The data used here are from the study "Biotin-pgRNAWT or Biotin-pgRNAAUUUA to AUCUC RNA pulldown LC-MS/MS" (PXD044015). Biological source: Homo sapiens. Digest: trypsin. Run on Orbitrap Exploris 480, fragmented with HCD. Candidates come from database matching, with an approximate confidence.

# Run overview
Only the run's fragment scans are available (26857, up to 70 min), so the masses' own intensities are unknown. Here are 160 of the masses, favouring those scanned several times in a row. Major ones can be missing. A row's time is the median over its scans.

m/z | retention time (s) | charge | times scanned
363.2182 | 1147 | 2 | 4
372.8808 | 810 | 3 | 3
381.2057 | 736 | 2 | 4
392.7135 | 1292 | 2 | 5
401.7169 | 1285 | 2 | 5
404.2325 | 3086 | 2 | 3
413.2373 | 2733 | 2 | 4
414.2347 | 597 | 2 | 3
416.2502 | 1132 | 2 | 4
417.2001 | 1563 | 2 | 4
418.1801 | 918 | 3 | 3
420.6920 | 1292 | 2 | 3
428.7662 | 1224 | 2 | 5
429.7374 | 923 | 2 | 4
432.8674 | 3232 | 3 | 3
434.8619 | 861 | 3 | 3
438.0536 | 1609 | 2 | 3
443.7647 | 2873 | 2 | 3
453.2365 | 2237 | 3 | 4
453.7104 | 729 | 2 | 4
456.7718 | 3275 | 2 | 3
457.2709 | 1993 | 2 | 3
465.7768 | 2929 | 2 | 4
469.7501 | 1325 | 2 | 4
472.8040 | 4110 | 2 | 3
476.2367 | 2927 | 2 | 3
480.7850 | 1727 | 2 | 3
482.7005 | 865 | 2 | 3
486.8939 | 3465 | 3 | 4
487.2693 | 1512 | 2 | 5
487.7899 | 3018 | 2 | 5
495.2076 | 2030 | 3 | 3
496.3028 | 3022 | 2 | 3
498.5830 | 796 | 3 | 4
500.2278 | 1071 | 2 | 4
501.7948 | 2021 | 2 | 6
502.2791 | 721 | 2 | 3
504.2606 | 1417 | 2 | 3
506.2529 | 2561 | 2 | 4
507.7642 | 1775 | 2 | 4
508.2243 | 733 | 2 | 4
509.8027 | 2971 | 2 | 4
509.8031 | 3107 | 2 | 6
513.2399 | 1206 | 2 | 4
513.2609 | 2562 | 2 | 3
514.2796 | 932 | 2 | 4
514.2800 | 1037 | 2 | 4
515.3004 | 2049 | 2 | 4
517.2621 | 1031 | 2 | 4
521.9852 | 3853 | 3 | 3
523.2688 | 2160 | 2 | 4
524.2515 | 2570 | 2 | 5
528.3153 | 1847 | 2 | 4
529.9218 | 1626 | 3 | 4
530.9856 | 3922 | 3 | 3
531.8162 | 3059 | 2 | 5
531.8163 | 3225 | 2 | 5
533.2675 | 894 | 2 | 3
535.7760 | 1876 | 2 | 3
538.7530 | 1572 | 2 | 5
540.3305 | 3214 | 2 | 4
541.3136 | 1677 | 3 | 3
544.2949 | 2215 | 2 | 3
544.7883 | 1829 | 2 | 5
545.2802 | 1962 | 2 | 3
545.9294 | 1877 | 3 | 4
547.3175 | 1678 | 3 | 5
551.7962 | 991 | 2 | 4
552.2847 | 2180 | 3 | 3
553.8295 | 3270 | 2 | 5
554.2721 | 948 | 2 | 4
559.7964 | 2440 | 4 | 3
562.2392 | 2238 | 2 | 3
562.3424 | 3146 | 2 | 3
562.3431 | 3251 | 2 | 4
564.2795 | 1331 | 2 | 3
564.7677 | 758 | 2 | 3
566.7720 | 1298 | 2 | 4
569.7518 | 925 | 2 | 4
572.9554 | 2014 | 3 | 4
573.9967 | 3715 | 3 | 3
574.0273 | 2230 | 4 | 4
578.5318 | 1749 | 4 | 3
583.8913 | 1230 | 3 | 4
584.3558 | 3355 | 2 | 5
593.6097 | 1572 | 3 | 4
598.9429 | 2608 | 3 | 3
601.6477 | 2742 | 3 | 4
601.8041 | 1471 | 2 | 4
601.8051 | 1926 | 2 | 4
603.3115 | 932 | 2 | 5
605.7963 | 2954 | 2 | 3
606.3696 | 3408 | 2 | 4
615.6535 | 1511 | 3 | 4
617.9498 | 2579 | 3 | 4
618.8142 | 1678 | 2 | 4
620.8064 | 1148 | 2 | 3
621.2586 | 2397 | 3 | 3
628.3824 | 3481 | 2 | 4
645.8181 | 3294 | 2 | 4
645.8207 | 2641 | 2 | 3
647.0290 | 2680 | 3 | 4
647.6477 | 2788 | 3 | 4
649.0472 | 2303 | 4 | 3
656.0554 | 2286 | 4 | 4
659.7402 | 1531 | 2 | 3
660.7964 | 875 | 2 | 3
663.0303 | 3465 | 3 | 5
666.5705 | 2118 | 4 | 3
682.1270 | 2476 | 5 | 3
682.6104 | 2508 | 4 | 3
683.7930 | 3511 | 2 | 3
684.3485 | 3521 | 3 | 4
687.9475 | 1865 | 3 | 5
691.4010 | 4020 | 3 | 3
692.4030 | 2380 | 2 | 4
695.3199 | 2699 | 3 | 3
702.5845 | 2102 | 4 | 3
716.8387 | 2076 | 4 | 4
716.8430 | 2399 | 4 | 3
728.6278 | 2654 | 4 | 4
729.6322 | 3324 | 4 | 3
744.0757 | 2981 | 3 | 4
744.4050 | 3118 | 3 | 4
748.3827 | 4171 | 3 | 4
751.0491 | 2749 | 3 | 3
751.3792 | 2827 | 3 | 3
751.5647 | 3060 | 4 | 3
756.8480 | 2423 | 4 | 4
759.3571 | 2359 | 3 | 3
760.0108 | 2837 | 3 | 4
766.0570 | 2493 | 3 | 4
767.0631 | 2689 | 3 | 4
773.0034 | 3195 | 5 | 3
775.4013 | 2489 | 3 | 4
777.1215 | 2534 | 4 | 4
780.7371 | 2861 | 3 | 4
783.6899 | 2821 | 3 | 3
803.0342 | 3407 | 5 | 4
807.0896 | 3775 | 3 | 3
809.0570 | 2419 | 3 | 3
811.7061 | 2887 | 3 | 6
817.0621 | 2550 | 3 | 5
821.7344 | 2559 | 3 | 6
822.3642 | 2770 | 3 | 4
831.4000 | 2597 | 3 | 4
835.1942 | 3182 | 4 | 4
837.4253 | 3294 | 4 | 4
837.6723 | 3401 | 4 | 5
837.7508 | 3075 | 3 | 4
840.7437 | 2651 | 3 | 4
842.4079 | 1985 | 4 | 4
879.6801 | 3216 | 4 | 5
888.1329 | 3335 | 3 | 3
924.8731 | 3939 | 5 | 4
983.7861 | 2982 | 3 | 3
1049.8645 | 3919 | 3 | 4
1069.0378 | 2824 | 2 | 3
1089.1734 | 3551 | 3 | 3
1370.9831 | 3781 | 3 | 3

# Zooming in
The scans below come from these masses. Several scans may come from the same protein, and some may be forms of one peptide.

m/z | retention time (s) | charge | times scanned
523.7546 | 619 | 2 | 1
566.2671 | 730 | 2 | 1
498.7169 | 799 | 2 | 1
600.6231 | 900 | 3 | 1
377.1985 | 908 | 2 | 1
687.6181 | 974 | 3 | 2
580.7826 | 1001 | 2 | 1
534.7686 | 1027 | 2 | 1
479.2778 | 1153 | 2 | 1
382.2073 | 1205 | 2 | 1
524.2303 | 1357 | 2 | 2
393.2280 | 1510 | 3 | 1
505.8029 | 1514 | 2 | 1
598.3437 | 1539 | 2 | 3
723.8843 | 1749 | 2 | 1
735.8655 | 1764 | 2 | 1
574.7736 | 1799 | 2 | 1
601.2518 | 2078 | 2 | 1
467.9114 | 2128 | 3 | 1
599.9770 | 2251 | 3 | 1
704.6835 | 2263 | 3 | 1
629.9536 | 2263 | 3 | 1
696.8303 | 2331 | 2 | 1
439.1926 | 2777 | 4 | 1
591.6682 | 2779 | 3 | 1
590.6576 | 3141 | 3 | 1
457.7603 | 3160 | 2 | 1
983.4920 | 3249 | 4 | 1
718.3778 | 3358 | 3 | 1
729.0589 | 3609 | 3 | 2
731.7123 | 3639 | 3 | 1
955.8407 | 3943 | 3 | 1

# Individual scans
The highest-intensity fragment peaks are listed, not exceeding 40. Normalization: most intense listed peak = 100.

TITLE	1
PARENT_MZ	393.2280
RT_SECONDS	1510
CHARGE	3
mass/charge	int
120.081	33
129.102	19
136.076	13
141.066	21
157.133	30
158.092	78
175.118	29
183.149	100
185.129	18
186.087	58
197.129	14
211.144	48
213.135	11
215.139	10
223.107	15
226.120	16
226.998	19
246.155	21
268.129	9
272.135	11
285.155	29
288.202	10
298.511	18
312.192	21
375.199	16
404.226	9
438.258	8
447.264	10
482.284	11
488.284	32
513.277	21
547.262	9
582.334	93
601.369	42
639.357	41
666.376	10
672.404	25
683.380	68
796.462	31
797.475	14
Fragment assignments:
mz,ion
158.092,a(2)
175.118,y(1)
183.149,int. PI-CO
186.087,b(2)
197.129,int. VP
211.144,int. PI
215.139,int. IT
268.129,b(3)-NH3
272.135,y(2)-NH3
285.155,b(3)
298.511,y(8) 3+
312.192,int. PIT
438.258,y(8)-H2O 2+
447.264,y(8) 2+
488.284,y(9)-NH3 2+
582.334,y(5)
683.380,y(6)
796.462,y(7)
Assignment: NAVPITPT[Dehydrated]LNR
Conf.: fairly confident

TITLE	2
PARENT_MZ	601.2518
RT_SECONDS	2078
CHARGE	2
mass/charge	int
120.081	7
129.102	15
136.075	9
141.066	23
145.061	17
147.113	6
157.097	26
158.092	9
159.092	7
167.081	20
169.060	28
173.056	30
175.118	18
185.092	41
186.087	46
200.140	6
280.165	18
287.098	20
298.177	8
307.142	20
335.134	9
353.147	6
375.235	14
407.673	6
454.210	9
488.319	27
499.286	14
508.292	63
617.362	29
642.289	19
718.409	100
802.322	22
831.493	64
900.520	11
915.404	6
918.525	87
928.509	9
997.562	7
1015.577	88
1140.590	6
Fragment assignments:
mz,ion
120.081,immonium F
129.102,y(1)-H2O
145.061,a(1)
147.113,y(1)
173.056,b(1)
287.098,b(2)
307.142,y(2)
454.210,y(3)
642.289,y(5)
802.322,y(6)
915.404,y(7)
Assignment: [Carbamyl]-ENLC[Carbamidomethyl]STFC[Carbamidomethyl]K
Conf.: fairly confident

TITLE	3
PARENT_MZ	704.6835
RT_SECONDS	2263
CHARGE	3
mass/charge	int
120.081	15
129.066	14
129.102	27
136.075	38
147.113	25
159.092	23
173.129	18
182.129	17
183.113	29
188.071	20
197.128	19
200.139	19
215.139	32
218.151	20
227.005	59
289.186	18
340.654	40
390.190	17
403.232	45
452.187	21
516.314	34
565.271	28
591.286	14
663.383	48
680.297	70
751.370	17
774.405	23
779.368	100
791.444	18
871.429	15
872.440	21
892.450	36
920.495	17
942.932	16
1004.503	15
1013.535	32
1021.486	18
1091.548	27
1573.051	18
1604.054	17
Fragment assignments:
mz,ion
120.081,immonium F
129.102,y(1)-H2O
147.113,y(1)
200.139,y(2)-H2O
218.151,y(2)
289.186,y(3)
340.654,b(6) 2+
390.190,b(7) 2+
403.232,y(4)
516.314,y(5)
663.383,y(6)
680.297,b(6)
751.370,a(7)
774.405,y(7)-NH3
779.368,b(7)
791.444,y(7)
892.450,b(8)
920.495,y(8)
1021.486,b(9)
1091.548,y(10)
Assignment: GEHNIEVLEGNEQFINAAK
Conf.: confident

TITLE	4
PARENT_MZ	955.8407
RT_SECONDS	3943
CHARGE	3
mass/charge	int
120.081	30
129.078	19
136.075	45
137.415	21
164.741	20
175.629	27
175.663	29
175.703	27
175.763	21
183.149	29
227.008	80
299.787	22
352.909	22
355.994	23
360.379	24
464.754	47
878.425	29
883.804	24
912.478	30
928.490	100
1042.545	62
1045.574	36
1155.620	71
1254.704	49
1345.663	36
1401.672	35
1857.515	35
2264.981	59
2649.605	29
Fragment assignments:
mz,ion
120.081,immonium F
136.075,immonium Y
464.754,y(7) 2+
928.490,y(7)
1042.545,y(8)
1155.620,y(9)
1254.704,y(10)
1401.672,b(11)
Assignment: FPQYLQYLYQGPIVLNPWDQVKR
Conf.: tentative

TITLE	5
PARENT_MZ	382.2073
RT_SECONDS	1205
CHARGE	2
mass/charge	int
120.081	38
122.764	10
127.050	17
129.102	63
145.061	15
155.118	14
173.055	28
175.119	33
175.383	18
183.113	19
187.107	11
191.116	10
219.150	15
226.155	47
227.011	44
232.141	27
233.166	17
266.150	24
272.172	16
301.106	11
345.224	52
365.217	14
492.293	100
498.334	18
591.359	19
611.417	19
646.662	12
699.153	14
Fragment assignments:
mz,ion
120.081,immonium F
145.061,a(2)
173.055,b(2)
175.119,y(1)
232.141,y(2)
345.224,y(3)
492.293,y(4)
591.359,y(5)
Assignment: GDVFIGR
Conf.: confident

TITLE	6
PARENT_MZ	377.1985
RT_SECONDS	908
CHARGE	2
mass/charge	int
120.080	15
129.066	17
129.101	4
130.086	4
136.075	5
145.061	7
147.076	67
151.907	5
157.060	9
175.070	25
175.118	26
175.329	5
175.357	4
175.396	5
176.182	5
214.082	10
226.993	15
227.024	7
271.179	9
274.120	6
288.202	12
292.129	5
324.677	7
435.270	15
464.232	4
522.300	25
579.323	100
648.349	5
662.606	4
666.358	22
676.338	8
Fragment assignments:
mz,ion
120.080,immonium F
145.061,int. SG
147.076,a(2)
157.060,b(2)-H2O
175.070,b(2)
175.118,y(1)
214.082,b(3)-H2O
324.677,y(6)-H2O 2+
435.270,y(3)
522.300,y(4)
579.323,y(5)
648.349,y(6)-H2O
666.358,y(6)
Assignment: SSGSLFR
Conf.: confident

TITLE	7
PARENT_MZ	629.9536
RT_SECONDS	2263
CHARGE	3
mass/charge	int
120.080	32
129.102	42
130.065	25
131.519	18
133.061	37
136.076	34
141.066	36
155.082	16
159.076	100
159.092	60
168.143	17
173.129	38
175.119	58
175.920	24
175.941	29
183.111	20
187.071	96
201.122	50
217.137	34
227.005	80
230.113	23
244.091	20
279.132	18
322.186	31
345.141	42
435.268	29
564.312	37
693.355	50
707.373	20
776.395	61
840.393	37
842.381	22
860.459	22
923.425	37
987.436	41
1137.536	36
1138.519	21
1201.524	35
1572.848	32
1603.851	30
Fragment assignments:
mz,ion
120.080,immonium F
159.076,a(2)
175.119,y(1)
187.071,b(2)
322.186,y(2)
345.141,int. TQD
435.268,y(3)
564.312,y(4)
693.355,y(5)
776.395,y(6)-CH4SO
840.393,y(6)
842.381,y(14)-H2O 2+
923.425,y(7)-CH4SO
987.436,y(7)
1201.524,y(9)
Assignment: GEISATQDVM[Oxidation]M[Oxidation]EEIFR
Conf.: confident

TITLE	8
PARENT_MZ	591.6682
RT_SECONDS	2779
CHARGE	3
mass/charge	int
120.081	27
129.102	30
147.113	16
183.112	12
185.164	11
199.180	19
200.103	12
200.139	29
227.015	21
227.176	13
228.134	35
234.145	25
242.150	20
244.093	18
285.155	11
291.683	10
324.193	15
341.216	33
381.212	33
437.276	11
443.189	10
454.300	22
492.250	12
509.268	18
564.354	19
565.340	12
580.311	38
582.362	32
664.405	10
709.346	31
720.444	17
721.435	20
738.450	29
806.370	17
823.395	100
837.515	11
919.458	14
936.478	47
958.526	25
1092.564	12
Fragment assignments:
mz,ion
120.081,immonium F
129.102,y(1)-H2O
147.113,y(1)
199.180,int. IL-CO
200.103,int. AQ
200.139,a(2)
227.176,int. IL
228.134,b(2)
234.145,y(2)
242.150,int. LQ
244.093,int. NE
285.155,int. QVG
324.193,b(3)-NH3
341.216,b(3)
381.212,y(3)
437.276,b(4)-NH3
443.189,int. NEAQ
454.300,b(4)
492.250,y(4)-NH3
509.268,y(4)
564.354,b(5)-H2O
565.340,b(5)-NH3
580.311,y(5)
582.362,b(5)
664.405,b(6)-NH3
709.346,y(6)
720.444,b(7)-H2O
721.435,b(7)-NH3
738.450,b(7)
806.370,y(7)-NH3
823.395,y(7)
837.515,b(8)
919.458,y(8)-NH3
936.478,y(8)
1092.564,y(10)
Assignment: QVILQVGVINEAQFSK
Conf.: confident

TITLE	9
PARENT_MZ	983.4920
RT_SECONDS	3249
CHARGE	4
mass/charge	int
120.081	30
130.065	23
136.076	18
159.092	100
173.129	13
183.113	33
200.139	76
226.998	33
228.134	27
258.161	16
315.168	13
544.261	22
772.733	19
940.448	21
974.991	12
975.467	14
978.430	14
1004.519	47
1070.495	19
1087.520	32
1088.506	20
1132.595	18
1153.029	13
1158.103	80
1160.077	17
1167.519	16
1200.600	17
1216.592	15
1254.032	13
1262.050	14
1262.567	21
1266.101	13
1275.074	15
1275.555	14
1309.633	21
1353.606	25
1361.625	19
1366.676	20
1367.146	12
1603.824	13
Fragment assignments:
mz,ion
120.081,immonium F
136.076,immonium Y
940.448,b(9)
1004.519,y(8)
1070.495,b(10)-NH3
1087.520,b(10)
1132.595,y(9)
1158.103,y(20) 2+
1200.600,b(11)
1309.633,y(23) 2+
Assignment: ILQGNENGNFIISTDPNTNEGVLC[Carbamidomethyl]VVKPLNYEVNR
Conf.: tentative

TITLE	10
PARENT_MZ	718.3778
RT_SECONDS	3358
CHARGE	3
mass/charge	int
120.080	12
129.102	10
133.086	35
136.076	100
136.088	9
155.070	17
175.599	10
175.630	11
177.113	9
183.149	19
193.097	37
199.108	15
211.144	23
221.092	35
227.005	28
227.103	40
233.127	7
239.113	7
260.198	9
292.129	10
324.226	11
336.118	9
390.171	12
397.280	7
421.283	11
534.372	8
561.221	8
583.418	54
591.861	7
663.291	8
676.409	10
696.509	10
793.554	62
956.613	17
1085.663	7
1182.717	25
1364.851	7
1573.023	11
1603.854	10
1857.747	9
Fragment assignments:
mz,ion
129.102,y(1)-H2O
136.076,immonium Y
183.149,int. PL-CO
193.097,a(2)
199.108,int. PE-CO
211.144,int. PL
221.092,b(2)
227.103,int. PE
260.198,y(2)
292.129,b(3)
324.226,int. LPL
336.118,int. DGY
397.280,y(7) 2+
421.283,int. PLPL
583.418,y(5)
591.861,y(10) 2+
696.509,y(6)
793.554,y(7)
956.613,y(8)
1085.663,y(9)
1182.717,y(10)
Assignment: GYATTADGYAPEYPLPLIIK
Conf.: fairly confident

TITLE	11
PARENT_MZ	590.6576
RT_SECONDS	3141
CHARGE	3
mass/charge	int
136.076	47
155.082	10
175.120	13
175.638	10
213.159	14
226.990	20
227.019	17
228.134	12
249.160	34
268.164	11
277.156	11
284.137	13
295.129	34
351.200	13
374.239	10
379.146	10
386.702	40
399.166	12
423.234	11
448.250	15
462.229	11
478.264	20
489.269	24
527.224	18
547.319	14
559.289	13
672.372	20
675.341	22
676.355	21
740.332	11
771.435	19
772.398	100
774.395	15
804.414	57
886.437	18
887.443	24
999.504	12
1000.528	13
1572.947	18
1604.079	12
Fragment assignments:
mz,ion
136.076,immonium Y
155.082,int. GP
213.159,int. IV
228.134,int. LN
249.160,a(2)
268.164,int. GPI
277.156,b(2)
284.137,int. PW
374.239,y(3)
386.702,y(6) 2+
399.166,int. PWD
462.229,b(4)
489.269,y(4)
527.224,int. PWDQ
559.289,b(5)
672.372,b(6)
675.341,y(5)
771.435,b(7)
772.398,y(6)
886.437,y(7)
Assignment: LYQGPIVLNPWDQVK
Conf.: confident

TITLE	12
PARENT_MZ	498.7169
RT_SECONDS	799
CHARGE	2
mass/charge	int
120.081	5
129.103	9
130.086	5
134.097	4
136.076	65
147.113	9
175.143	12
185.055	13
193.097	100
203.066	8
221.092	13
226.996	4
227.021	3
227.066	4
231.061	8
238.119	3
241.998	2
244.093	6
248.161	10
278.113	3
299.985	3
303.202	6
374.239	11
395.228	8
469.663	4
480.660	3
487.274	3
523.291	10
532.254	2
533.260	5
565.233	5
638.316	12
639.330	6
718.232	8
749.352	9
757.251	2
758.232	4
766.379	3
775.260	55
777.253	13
Fragment assignments:
mz,ion
120.081,immonium F
129.103,y(1)-H2O
130.086,y(1)-NH3
147.113,y(1)
203.066,a(2)
231.061,b(2)
248.161,y(2)
395.228,y(3)
523.291,y(5)
638.316,y(6)
749.352,y(7)-NH3
766.379,y(7)
Assignment: DDQDGAFTK
Conf.: confident

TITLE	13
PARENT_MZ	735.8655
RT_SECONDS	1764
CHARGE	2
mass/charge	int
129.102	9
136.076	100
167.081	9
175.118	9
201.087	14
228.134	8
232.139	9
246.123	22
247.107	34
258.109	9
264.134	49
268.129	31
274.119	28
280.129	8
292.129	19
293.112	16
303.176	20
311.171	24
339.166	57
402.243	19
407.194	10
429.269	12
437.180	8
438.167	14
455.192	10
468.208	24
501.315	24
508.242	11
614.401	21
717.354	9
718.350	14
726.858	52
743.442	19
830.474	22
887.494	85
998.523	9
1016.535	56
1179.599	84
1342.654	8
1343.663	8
Fragment assignments:
mz,ion
136.076,immonium Y
175.118,y(1)
228.134,int. VAG
232.139,y(2)
264.134,a(2)
274.119,b(2)-H2O
292.129,b(2)
293.112,int. YE
303.176,y(3)
402.243,y(4)
437.180,b(3)-H2O
438.167,b(3)-NH3
455.192,b(3)
501.315,y(5)
614.401,y(6)
726.858,prec-H2O 2+
743.442,y(7)
830.474,y(8)
887.494,y(9)
998.523,y(10)-H2O
1016.535,y(10)
1179.599,y(11)
1342.654,y(12)
1343.663,y(12) M+1
Assignment: QYYEGSEIVVAGR
Conf.: confident

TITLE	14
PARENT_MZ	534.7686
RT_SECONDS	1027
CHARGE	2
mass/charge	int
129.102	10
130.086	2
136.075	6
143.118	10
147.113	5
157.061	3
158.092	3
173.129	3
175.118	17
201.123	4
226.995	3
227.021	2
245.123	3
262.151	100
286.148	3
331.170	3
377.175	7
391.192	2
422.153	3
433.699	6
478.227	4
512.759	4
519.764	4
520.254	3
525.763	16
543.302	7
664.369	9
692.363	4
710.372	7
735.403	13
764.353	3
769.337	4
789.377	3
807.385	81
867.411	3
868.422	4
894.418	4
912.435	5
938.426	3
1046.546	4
Fragment assignments:
mz,ion
136.075,immonium Y
158.092,y(1)-NH3
175.118,y(1)
245.123,y(2)-NH3
262.151,y(2)
286.148,b(2)
525.763,prec-H2O 2+
789.377,b(6)-H2O
807.385,b(6)
894.418,b(7)
912.435,y(7)
Assignment: REM[Carbamidomethyl]VYASR
Conf.: doubtful

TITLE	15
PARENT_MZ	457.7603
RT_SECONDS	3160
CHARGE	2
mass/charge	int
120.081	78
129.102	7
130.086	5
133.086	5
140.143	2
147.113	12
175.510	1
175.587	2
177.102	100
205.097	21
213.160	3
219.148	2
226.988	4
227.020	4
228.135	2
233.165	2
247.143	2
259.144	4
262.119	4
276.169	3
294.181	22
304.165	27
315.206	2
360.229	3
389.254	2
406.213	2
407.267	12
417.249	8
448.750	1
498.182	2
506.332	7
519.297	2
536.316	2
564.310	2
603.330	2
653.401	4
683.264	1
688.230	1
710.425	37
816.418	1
Fragment assignments:
mz,ion
120.081,immonium F
129.102,y(1)-H2O
130.086,y(1)-NH3
147.113,y(1)
177.102,a(2)
205.097,b(2)
213.160,int. VL
219.148,int. FV-CO
247.143,int. FV
262.119,b(3)
276.169,y(2)-H2O
294.181,y(2)
304.165,int. GFV
360.229,int. FVL
389.254,y(3)-H2O
407.267,y(3)
417.249,int. GFVL
448.750,prec-H2O 2+
506.332,y(4)
603.330,b(6)-H2O
653.401,y(5)
710.425,y(6)
Assignment: GFGFVLFK
Conf.: confident

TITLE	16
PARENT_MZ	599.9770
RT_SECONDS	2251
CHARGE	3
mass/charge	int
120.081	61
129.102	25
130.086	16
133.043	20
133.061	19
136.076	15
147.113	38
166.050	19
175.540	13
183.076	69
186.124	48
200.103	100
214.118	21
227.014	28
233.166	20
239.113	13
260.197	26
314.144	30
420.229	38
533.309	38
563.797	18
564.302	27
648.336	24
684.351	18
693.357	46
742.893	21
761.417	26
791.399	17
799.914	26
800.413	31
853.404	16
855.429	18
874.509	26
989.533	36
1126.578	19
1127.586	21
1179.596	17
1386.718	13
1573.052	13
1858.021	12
Fragment assignments:
mz,ion
129.102,y(1)-H2O
130.086,y(1)-NH3
133.043,immonium C(cam)
147.113,y(1)
183.076,b(2)-NH3
186.124,int. NV-CO
200.103,b(2)
214.118,int. NV
239.113,int. TH
260.197,y(2)
314.144,b(3)
420.229,y(3)
533.309,y(4)
563.797,y(9) 2+
648.336,y(5)
684.351,y(12)-H2O 2+
693.357,y(12) 2+
742.893,y(13) 2+
761.417,y(6)
791.399,y(14)-NH3 2+
799.914,y(14) 2+
800.413,y(14) 2+ M+1
855.429,y(15)-NH3 2+
874.509,y(7)
989.533,y(8)
1126.578,y(9)
1127.586,y(9) M+1
Assignment: AQNVGTTHDLLDIC[Carbamidomethyl]LK
Conf.: confident

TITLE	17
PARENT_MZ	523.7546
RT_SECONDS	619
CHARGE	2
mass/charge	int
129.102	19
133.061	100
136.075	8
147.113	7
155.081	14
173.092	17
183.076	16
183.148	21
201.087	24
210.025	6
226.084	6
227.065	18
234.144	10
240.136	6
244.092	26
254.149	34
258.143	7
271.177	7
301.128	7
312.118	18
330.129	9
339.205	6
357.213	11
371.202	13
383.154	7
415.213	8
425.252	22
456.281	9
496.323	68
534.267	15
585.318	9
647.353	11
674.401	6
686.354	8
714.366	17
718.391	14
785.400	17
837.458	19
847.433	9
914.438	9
Fragment assignments:
mz,ion
133.061,y(1)
240.136,b(2)-H2O
244.092,y(2)-H2O
258.143,b(2)
312.118,int. EEA-H2O
330.129,int. EEA
339.205,b(3)-H2O
357.213,b(3)
456.281,b(4)
585.318,b(5)
714.366,b(6)
785.400,b(7)
914.438,b(8)
Assignment: KEVVEEAEN
Conf.: confident

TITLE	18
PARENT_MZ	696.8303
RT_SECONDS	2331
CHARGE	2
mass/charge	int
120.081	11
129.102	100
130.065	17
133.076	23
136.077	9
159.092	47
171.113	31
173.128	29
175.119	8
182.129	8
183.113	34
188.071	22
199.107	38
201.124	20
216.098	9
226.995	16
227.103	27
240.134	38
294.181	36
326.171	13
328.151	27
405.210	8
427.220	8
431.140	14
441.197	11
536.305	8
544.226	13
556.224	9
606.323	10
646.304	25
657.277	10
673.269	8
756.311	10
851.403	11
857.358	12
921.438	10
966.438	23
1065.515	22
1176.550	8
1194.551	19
Fragment assignments:
mz,ion
120.081,immonium F
171.113,a(2)
199.107,b(2)
294.181,y(2)
326.171,int. PEV
328.151,b(3)
405.210,y(3)-H2O
427.220,b(4)
431.140,int. DDEA
441.197,int. PEVD
536.305,y(4)
556.224,int. PEVDD
646.304,y(11) 2+
657.277,b(6)
851.403,y(7)
857.358,b(8)
966.438,y(8)
1065.515,y(9)
1176.550,y(10)-H2O
1194.551,y(10)
Assignment: TPEVDDEALEKF
Conf.: confident

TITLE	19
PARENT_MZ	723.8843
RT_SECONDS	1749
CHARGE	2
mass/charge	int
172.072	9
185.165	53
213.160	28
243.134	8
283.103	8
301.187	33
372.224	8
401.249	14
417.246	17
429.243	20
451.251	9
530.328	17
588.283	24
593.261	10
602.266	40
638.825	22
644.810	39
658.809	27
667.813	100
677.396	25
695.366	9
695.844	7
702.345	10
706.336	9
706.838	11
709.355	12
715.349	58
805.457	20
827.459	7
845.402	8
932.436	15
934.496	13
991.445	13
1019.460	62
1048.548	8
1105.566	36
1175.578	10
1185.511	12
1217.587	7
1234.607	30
Fragment assignments: nothing assigned
Assignment: no confident match

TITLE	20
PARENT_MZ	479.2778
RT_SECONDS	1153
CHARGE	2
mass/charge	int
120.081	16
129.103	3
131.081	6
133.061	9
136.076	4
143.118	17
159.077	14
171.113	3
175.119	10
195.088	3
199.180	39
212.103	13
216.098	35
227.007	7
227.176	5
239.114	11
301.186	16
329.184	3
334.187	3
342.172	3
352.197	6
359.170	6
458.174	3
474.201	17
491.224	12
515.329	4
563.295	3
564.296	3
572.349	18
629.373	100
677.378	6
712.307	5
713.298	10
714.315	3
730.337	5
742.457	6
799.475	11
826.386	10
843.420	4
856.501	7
Fragment assignments:
mz,ion
175.119,y(1)
216.098,b(2)
301.186,a(3)
329.184,b(3)
515.329,y(5)
629.373,y(6)
742.457,y(7)
856.501,y(8)
Assignment: TNLNGGLLR
Conf.: confident

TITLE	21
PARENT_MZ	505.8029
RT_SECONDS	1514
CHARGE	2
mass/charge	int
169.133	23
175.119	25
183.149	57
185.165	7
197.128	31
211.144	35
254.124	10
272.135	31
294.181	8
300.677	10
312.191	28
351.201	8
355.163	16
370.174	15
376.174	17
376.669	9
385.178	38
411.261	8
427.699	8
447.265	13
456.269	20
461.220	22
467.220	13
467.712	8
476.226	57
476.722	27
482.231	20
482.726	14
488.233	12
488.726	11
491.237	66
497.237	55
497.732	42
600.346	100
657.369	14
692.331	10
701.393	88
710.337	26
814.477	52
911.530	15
Fragment assignments:
mz,ion
169.133,a(2)
175.119,y(1)
197.128,b(2)
272.135,y(2)-NH3
294.181,int. PIT-H2O
300.677,y(5) 2+
312.191,int. PIT
351.201,y(6) 2+
411.261,b(4)
447.265,y(8)-H2O 2+
456.269,y(8) 2+
600.346,y(5)
701.393,y(6)
814.477,y(7)
911.530,y(8)
Assignment: VPITPTLNR
Conf.: confident

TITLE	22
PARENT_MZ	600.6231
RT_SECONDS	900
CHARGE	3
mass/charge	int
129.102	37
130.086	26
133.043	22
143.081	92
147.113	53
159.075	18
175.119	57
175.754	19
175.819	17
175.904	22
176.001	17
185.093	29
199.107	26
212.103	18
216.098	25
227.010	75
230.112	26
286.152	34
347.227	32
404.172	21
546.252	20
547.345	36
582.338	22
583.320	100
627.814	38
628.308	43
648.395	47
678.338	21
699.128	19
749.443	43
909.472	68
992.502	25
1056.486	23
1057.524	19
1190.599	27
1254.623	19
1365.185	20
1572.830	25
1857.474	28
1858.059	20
Fragment assignments:
mz,ion
129.102,y(1)-H2O
130.086,y(1)-NH3
133.043,immonium C(cam)
143.081,b(2)
147.113,y(1)
159.075,int. AS
199.107,int. TP
212.103,b(3)-H2O
216.098,int. SQ
230.112,b(3)
347.227,y(3)
546.252,b(6)
547.345,y(5)
627.814,y(11) 2+
648.395,y(6)
678.338,y(12) 2+
749.443,y(7)
909.472,y(8)
1056.486,y(9)
1254.623,y(11)
Assignment: AASSQTPTM[Oxidation]C[Carbamidomethyl]TTTVTVK
Conf.: confident

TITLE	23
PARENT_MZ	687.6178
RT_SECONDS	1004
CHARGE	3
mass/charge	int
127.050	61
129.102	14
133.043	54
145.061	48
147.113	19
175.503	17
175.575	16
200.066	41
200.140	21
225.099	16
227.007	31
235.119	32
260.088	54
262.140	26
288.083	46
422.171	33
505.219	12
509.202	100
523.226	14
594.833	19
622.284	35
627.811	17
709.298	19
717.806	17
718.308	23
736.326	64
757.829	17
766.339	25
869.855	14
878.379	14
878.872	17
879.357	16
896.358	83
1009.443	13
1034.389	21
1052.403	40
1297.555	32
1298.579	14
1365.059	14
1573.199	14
Fragment assignments:
mz,ion
129.102,y(1)-H2O
133.043,immonium C(cam)
145.061,a(1)
147.113,y(1)
225.099,int. HS
235.119,int. PH
260.088,a(2)
262.140,y(2)
288.083,b(2)
422.171,y(3)
505.219,y(8) 2+
509.202,y(4)
523.226,int. PHSSN
622.284,y(5)
709.298,y(12)-NH3 2+
717.806,y(12) 2+
718.308,y(6)-H2O
736.326,y(6)
757.829,y(13)-NH3 2+
766.339,y(13) 2+
878.379,y(15)-H2O 2+
878.872,y(15)-NH3 2+
896.358,y(7)
1009.443,y(8)
1034.389,b(9)-H2O
1052.403,b(9)
1297.555,y(11)
Assignment: [Carbamidomethyl]-DDQNPHSSNIC[Carbamidomethyl]NISC[Carbamidomethyl]DK
Conf.: tentative
Alternatives: DD[Carbamidomethyl]QNPHSSNIC[Carbamidomethyl]NISC[Carbamidomethyl]DK [doubtful]; D[Carbamidomethyl]DQNPHSSNIC[Carbamidomethyl]NISC[Carbamidomethyl]DK [doubtful]
The site of the modification is ambiguous.

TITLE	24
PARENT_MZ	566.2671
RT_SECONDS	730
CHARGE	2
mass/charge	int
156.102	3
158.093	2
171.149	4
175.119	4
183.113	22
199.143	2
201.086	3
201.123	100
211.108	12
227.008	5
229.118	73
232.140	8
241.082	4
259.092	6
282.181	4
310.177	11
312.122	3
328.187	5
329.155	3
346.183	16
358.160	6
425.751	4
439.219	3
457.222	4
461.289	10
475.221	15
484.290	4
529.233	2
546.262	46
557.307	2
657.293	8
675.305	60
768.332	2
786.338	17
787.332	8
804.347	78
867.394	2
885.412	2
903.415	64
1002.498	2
Fragment assignments:
mz,ion
158.093,y(1)-NH3
171.149,int. VV-CO
175.119,y(1)
199.143,int. VV
201.086,int. EA
201.123,a(2)
211.108,b(2)-H2O
229.118,b(2)
232.140,y(2)
241.082,int. EE-H2O
259.092,int. EE
310.177,b(3)-H2O
328.187,b(3)
329.155,y(3)-NH3
346.183,y(3)
358.160,int. VEE
439.219,b(4)-H2O
475.221,y(4)
529.233,y(5)-NH3
546.262,y(5)
657.293,y(6)-H2O
675.305,y(6)
768.332,b(7)-H2O
804.347,y(7)
885.412,y(8)-H2O
903.415,y(8)
Assignment: EVVEEAENGR
Conf.: confident

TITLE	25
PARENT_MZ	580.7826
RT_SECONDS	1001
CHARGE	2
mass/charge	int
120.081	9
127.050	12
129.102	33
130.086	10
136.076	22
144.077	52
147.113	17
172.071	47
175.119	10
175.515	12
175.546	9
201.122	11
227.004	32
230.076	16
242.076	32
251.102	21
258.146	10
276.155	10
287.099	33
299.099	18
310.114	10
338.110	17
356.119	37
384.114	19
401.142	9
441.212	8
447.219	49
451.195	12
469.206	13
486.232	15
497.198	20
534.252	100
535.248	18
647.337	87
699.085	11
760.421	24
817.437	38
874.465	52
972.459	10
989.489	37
Fragment assignments:
mz,ion
129.102,y(1)-H2O
130.086,y(1)-NH3
144.077,a(1)
147.113,y(1)
172.071,b(1)
230.076,int. DN
258.146,int. EK
287.099,b(2)
384.114,b(3)-NH3
401.142,b(3)
497.198,b(4)-NH3
647.337,y(5)
760.421,y(6)
874.465,y(7)
972.459,y(8)-NH3
989.489,y(8)
Assignment: [Carbamidomethyl]-NDNLEKENK
Conf.: doubtful
Alternatives: ND[Carbamidomethyl]NLEKENK [doubtful]
The site of the modification is ambiguous.

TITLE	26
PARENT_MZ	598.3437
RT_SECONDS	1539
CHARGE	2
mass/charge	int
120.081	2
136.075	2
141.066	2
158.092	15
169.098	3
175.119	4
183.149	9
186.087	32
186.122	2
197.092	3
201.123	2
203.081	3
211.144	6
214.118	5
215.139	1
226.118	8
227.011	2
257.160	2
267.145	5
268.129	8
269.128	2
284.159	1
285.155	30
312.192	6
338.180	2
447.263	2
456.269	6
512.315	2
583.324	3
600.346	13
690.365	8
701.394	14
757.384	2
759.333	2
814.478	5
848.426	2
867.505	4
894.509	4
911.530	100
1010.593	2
Against scan 1, the neutral mass is about 18.01 Da heavier. Shared peaks include scan 1's b(2), b(3) and y(1). Shifted by that mass, divided by the ion's charge: scan 1's y(5) to 600.346, y(6) to 701.394, y(7) to 814.478, y(8) 2+ to 456.269.
Fragment assignments:
mz,ion
158.092,a(2)
175.119,y(1)
183.149,int. PI-CO
186.087,b(2)
211.144,int. PI
215.139,int. IT
257.160,a(3)
267.145,b(3)-H2O
268.129,b(3)-NH3
285.155,b(3)
312.192,int. PIT
447.263,y(8)-H2O 2+
456.269,y(8) 2+
583.324,y(5)-NH3
600.346,y(5)
701.394,y(6)
814.478,y(7)
894.509,y(8)-NH3
911.530,y(8)
1010.593,y(9)
Assignment: NAVPITPTLNR
Conf.: confident

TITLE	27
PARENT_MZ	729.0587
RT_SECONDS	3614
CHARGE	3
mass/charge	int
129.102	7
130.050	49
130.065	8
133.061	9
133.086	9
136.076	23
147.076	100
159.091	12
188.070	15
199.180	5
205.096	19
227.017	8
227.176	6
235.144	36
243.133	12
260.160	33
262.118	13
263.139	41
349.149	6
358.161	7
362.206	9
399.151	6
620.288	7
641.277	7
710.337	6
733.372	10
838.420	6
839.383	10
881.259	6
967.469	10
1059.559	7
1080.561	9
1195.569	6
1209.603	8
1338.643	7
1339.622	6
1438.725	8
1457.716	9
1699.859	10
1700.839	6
Fragment assignments:
mz,ion
130.050,y(1)-NH3
136.076,immonium Y
147.076,y(1)
199.180,int. IL-CO
227.176,int. IL
235.144,a(2)
243.133,y(2)-NH3
260.160,y(2)
263.139,b(2)
358.161,int. VEE
362.206,b(3)
399.151,int. PEGD
620.288,b(5)
641.277,int. PEGDLE
733.372,b(6)
1059.559,b(9)
1457.716,b(13)
1699.859,b(15)
Assignment: VYVEELKPTPEGDLEILLQ
Conf.: confident

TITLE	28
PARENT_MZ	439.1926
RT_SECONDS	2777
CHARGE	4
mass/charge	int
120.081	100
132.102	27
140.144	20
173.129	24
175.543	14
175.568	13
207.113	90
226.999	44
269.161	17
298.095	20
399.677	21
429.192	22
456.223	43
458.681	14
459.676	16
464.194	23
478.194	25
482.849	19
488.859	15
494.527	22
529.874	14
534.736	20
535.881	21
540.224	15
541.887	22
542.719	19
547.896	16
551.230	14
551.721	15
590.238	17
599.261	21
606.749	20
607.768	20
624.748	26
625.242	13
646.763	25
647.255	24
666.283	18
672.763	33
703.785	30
Fragment assignments:
mz,ion
120.081,immonium F
132.102,y(1)
173.129,a(2)
269.161,y(2)
429.192,y(3)
540.224,y(4)-NH3
646.763,y(10) 2+
703.785,y(11) 2+
Assignment: LSFNPTQLEEQC[Carbamidomethyl]HI + a calcium ion in place of two protons (+37.947 Da) (site open)
Conf.: tentative

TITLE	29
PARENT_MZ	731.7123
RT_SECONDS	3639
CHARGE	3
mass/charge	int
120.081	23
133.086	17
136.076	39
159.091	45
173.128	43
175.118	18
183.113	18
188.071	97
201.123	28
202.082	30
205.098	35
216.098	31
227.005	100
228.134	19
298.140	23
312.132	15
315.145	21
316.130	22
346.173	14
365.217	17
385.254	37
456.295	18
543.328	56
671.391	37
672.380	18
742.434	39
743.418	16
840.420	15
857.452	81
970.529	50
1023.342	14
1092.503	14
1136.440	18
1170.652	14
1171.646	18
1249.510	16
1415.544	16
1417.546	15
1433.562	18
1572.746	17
Fragment assignments:
mz,ion
136.076,immonium Y
175.118,y(1)
346.173,b(3)-H2O
385.254,y(3)
456.295,y(4)
543.328,y(5)
671.391,y(6)
742.434,y(7)
840.420,y(8)-NH3
857.452,y(8)
970.529,y(9)
1092.503,b(11)-H2O
1170.652,y(11)
1171.646,y(11) M+1
Assignment: YSLAMAASDISLLDAQSAPLR
Conf.: fairly confident

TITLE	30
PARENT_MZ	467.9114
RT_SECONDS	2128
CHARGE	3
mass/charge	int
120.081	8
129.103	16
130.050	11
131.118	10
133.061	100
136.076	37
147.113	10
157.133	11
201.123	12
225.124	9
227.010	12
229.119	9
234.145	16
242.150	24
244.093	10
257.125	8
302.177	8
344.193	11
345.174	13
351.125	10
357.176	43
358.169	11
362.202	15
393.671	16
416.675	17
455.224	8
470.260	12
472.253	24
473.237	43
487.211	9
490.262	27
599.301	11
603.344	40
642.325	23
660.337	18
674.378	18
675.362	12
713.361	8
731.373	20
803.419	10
Fragment assignments:
mz,ion
129.103,y(1)-H2O
147.113,y(1)
201.123,int. DL-CO
225.124,b(2)-NH3
229.119,int. DL
234.145,y(2)
242.150,b(2)
244.093,int. QD
257.125,int. QQ
302.177,y(5) 2+
344.193,y(3)-H2O
345.174,y(3)-NH3
357.176,b(3)
362.202,y(3)
470.260,b(4)
472.253,y(4)-H2O
473.237,y(4)-NH3
490.262,y(4)
599.301,b(5)
603.344,y(5)
674.378,y(6)
803.419,y(7)
Assignment: LQDLEEALQQSK
Conf.: confident

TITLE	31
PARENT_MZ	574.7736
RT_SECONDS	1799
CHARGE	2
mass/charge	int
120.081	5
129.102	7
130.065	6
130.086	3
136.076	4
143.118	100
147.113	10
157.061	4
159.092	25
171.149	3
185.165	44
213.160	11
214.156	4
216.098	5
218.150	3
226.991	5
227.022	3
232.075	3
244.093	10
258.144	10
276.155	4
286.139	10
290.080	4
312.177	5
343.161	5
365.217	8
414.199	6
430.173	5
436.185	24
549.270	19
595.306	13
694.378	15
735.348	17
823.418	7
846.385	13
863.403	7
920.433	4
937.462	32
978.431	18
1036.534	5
Fragment assignments:
mz,ion
129.102,y(1)-H2O
130.086,y(1)-NH3
143.118,a(1)
147.113,y(1)
159.092,immonium W
216.098,int. DQ-CO
244.093,int. DQ
258.144,a(2)
276.155,y(2)
286.139,b(2)
290.080,int. C[Carbamidomethyl]E
414.199,b(3)
430.173,int. DQW
436.185,y(3)
549.270,y(4)
735.348,y(5)
846.385,y(6)-NH3
863.403,y(6)
978.431,y(7)
Assignment: [Carbamidomethyl]-LDQWLC[Carbamidomethyl]EK
Conf.: fairly confident

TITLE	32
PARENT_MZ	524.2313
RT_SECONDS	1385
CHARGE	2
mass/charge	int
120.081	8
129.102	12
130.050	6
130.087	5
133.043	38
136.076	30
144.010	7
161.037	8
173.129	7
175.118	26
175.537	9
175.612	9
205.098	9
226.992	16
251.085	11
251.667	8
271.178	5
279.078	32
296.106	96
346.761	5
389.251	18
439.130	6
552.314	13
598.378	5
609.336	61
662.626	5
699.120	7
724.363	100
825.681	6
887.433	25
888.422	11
Fragment assignments:
mz,ion
133.043,a(1)
136.076,immonium Y
175.118,y(1)
271.178,y(2)-NH3
296.106,a(2)
389.251,y(3)
439.130,b(3)
552.314,y(4)
609.336,y(5)
724.363,y(6)
887.433,y(7)
Assignment: C[Carbamidomethyl]YDGYTLR
Conf.: confident

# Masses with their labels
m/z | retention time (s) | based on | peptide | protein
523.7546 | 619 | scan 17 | KEVVEEAEN | PTMA
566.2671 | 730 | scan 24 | EVVEEAENGR | PTMA
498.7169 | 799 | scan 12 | DDQDGAFTK | BLMH
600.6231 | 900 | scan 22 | AASSQTPTM[Oxidation]C[Carbamidomethyl]TTTVTVK | DSC1, a contaminant
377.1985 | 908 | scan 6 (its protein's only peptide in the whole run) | SSGSLFR | LAMA3 (rests on one peptide)
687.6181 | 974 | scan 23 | [Carbamidomethyl]-DDQNPHSSNIC[Carbamidomethyl]NISC[Carbamidomethyl]DK (only a guess) | LALBA of Bos taurus, a contaminant, if the peptide is right
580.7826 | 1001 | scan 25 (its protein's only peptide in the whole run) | [Carbamidomethyl]-NDNLEKENK (only a guess) | ANKRD20A8P (or a close relative), if the peptide is right (rests on one peptide)
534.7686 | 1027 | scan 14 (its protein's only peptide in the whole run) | REM[Carbamidomethyl]VYASR (only a guess) | SRCIN1, if the peptide is right (rests on one peptide)
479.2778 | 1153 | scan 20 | TNLNGGLLR | ITIH1
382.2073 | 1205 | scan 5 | GDVFIGR | CTSD
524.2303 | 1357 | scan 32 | C[Carbamidomethyl]YDGYTLR | CFB
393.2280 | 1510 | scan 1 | NAVPITPT[Dehydrated]LNR | CSN1S2 of Bos taurus, a contaminant
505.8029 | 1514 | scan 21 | VPITPTLNR | CSN1S2 of Bos taurus, a contaminant
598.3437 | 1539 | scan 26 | NAVPITPTLNR | CSN1S2 of Bos taurus, a contaminant
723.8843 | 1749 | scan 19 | unknown | -
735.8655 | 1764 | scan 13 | QYYEGSEIVVAGR | ITIH1
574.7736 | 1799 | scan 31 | [Carbamidomethyl]-LDQWLC[Carbamidomethyl]EK | LALBA of Bos taurus, a contaminant
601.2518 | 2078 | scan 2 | [Carbamyl]-ENLC[Carbamidomethyl]STFC[Carbamidomethyl]K | CSN1S2 of Bos taurus, a contaminant
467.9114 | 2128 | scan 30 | LQDLEEALQQSK | KRT77 (or a close relative), a contaminant
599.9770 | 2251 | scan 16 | AQNVGTTHDLLDIC[Carbamidomethyl]LK | BLMH
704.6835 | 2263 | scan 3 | GEHNIEVLEGNEQFINAAK | PRSS1 (or a close relative)
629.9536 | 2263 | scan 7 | GEISATQDVM[Oxidation]M[Oxidation]EEIFR | BLMH
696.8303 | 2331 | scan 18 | TPEVDDEALEKF | LGB of Bos taurus, a contaminant
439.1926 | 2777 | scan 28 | LSFNPTQLEEQC[Carbamidomethyl]HI plus a calcium ion in place of two protons (+37.947 Da), site not determined (only a guess) | LGB of Bos taurus, a contaminant, if the peptide is right
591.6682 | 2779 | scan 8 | QVILQVGVINEAQFSK | DSC1, a contaminant
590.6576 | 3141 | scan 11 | LYQGPIVLNPWDQVK | CSN1S2 of Bos taurus, a contaminant
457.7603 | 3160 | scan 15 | GFGFVLFK | HNRNPDL (or a close relative)
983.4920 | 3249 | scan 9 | ILQGNENGNFIISTDPNTNEGVLC[Carbamidomethyl]VVKPLNYEVNR (uncertain) | DSC1, a contaminant, if the peptide is right
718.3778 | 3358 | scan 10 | GYATTADGYAPEYPLPLIIK | DSC1, a contaminant
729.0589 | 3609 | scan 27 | VYVEELKPTPEGDLEILLQ | LGB of Bos taurus, a contaminant
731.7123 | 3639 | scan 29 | YSLAMAASDISLLDAQSAPLR | LGB of Bos taurus, a contaminant
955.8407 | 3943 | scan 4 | FPQYLQYLYQGPIVLNPWDQVKR (uncertain) | CSN1S2 of Bos taurus, a contaminant, if the peptide is right

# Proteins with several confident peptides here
- Scans 1, 2, 11, 21 and 26: 4 peptides of Alpha-S2-casein (CSN1S2, P02663, Bos taurus), a common contaminant. These scans cover residues 48-56, 114-128 and 130-140 of its 222 residues. Scan 4 may belong here too.
- Scans 7, 12 and 16: 3 peptides of Bleomycin hydrolase (BLMH, Q13867). These scans cover residues 27-42, 203-218 and 383-391 of its 455 residues.
- Scans 8, 10 and 22: 3 peptides of Desmocollin-1 (DSC1, Q08554), a common contaminant. These scans cover residues 212-231 and 429-461 of its 894 residues. Scan 9 may belong here too.
- Scans 13 and 20: 2 peptides of Inter-alpha-trypsin inhibitor heavy chain H1 (ITIH1, P19827). These scans cover residues 368-376 and 502-514 of its 911 residues.
- Scans 17 and 24: 2 peptides of Prothymosin alpha (PTMA, P06454). These scans cover residues 21-31 of its 111 residues.
- Scans 18, 27 and 29: 3 peptides of Beta-lactoglobulin (LGB, P02754, Bos taurus), a common contaminant. These scans cover residues 36-75 and 141-152 of its 178 residues. Scan 28 may belong here too.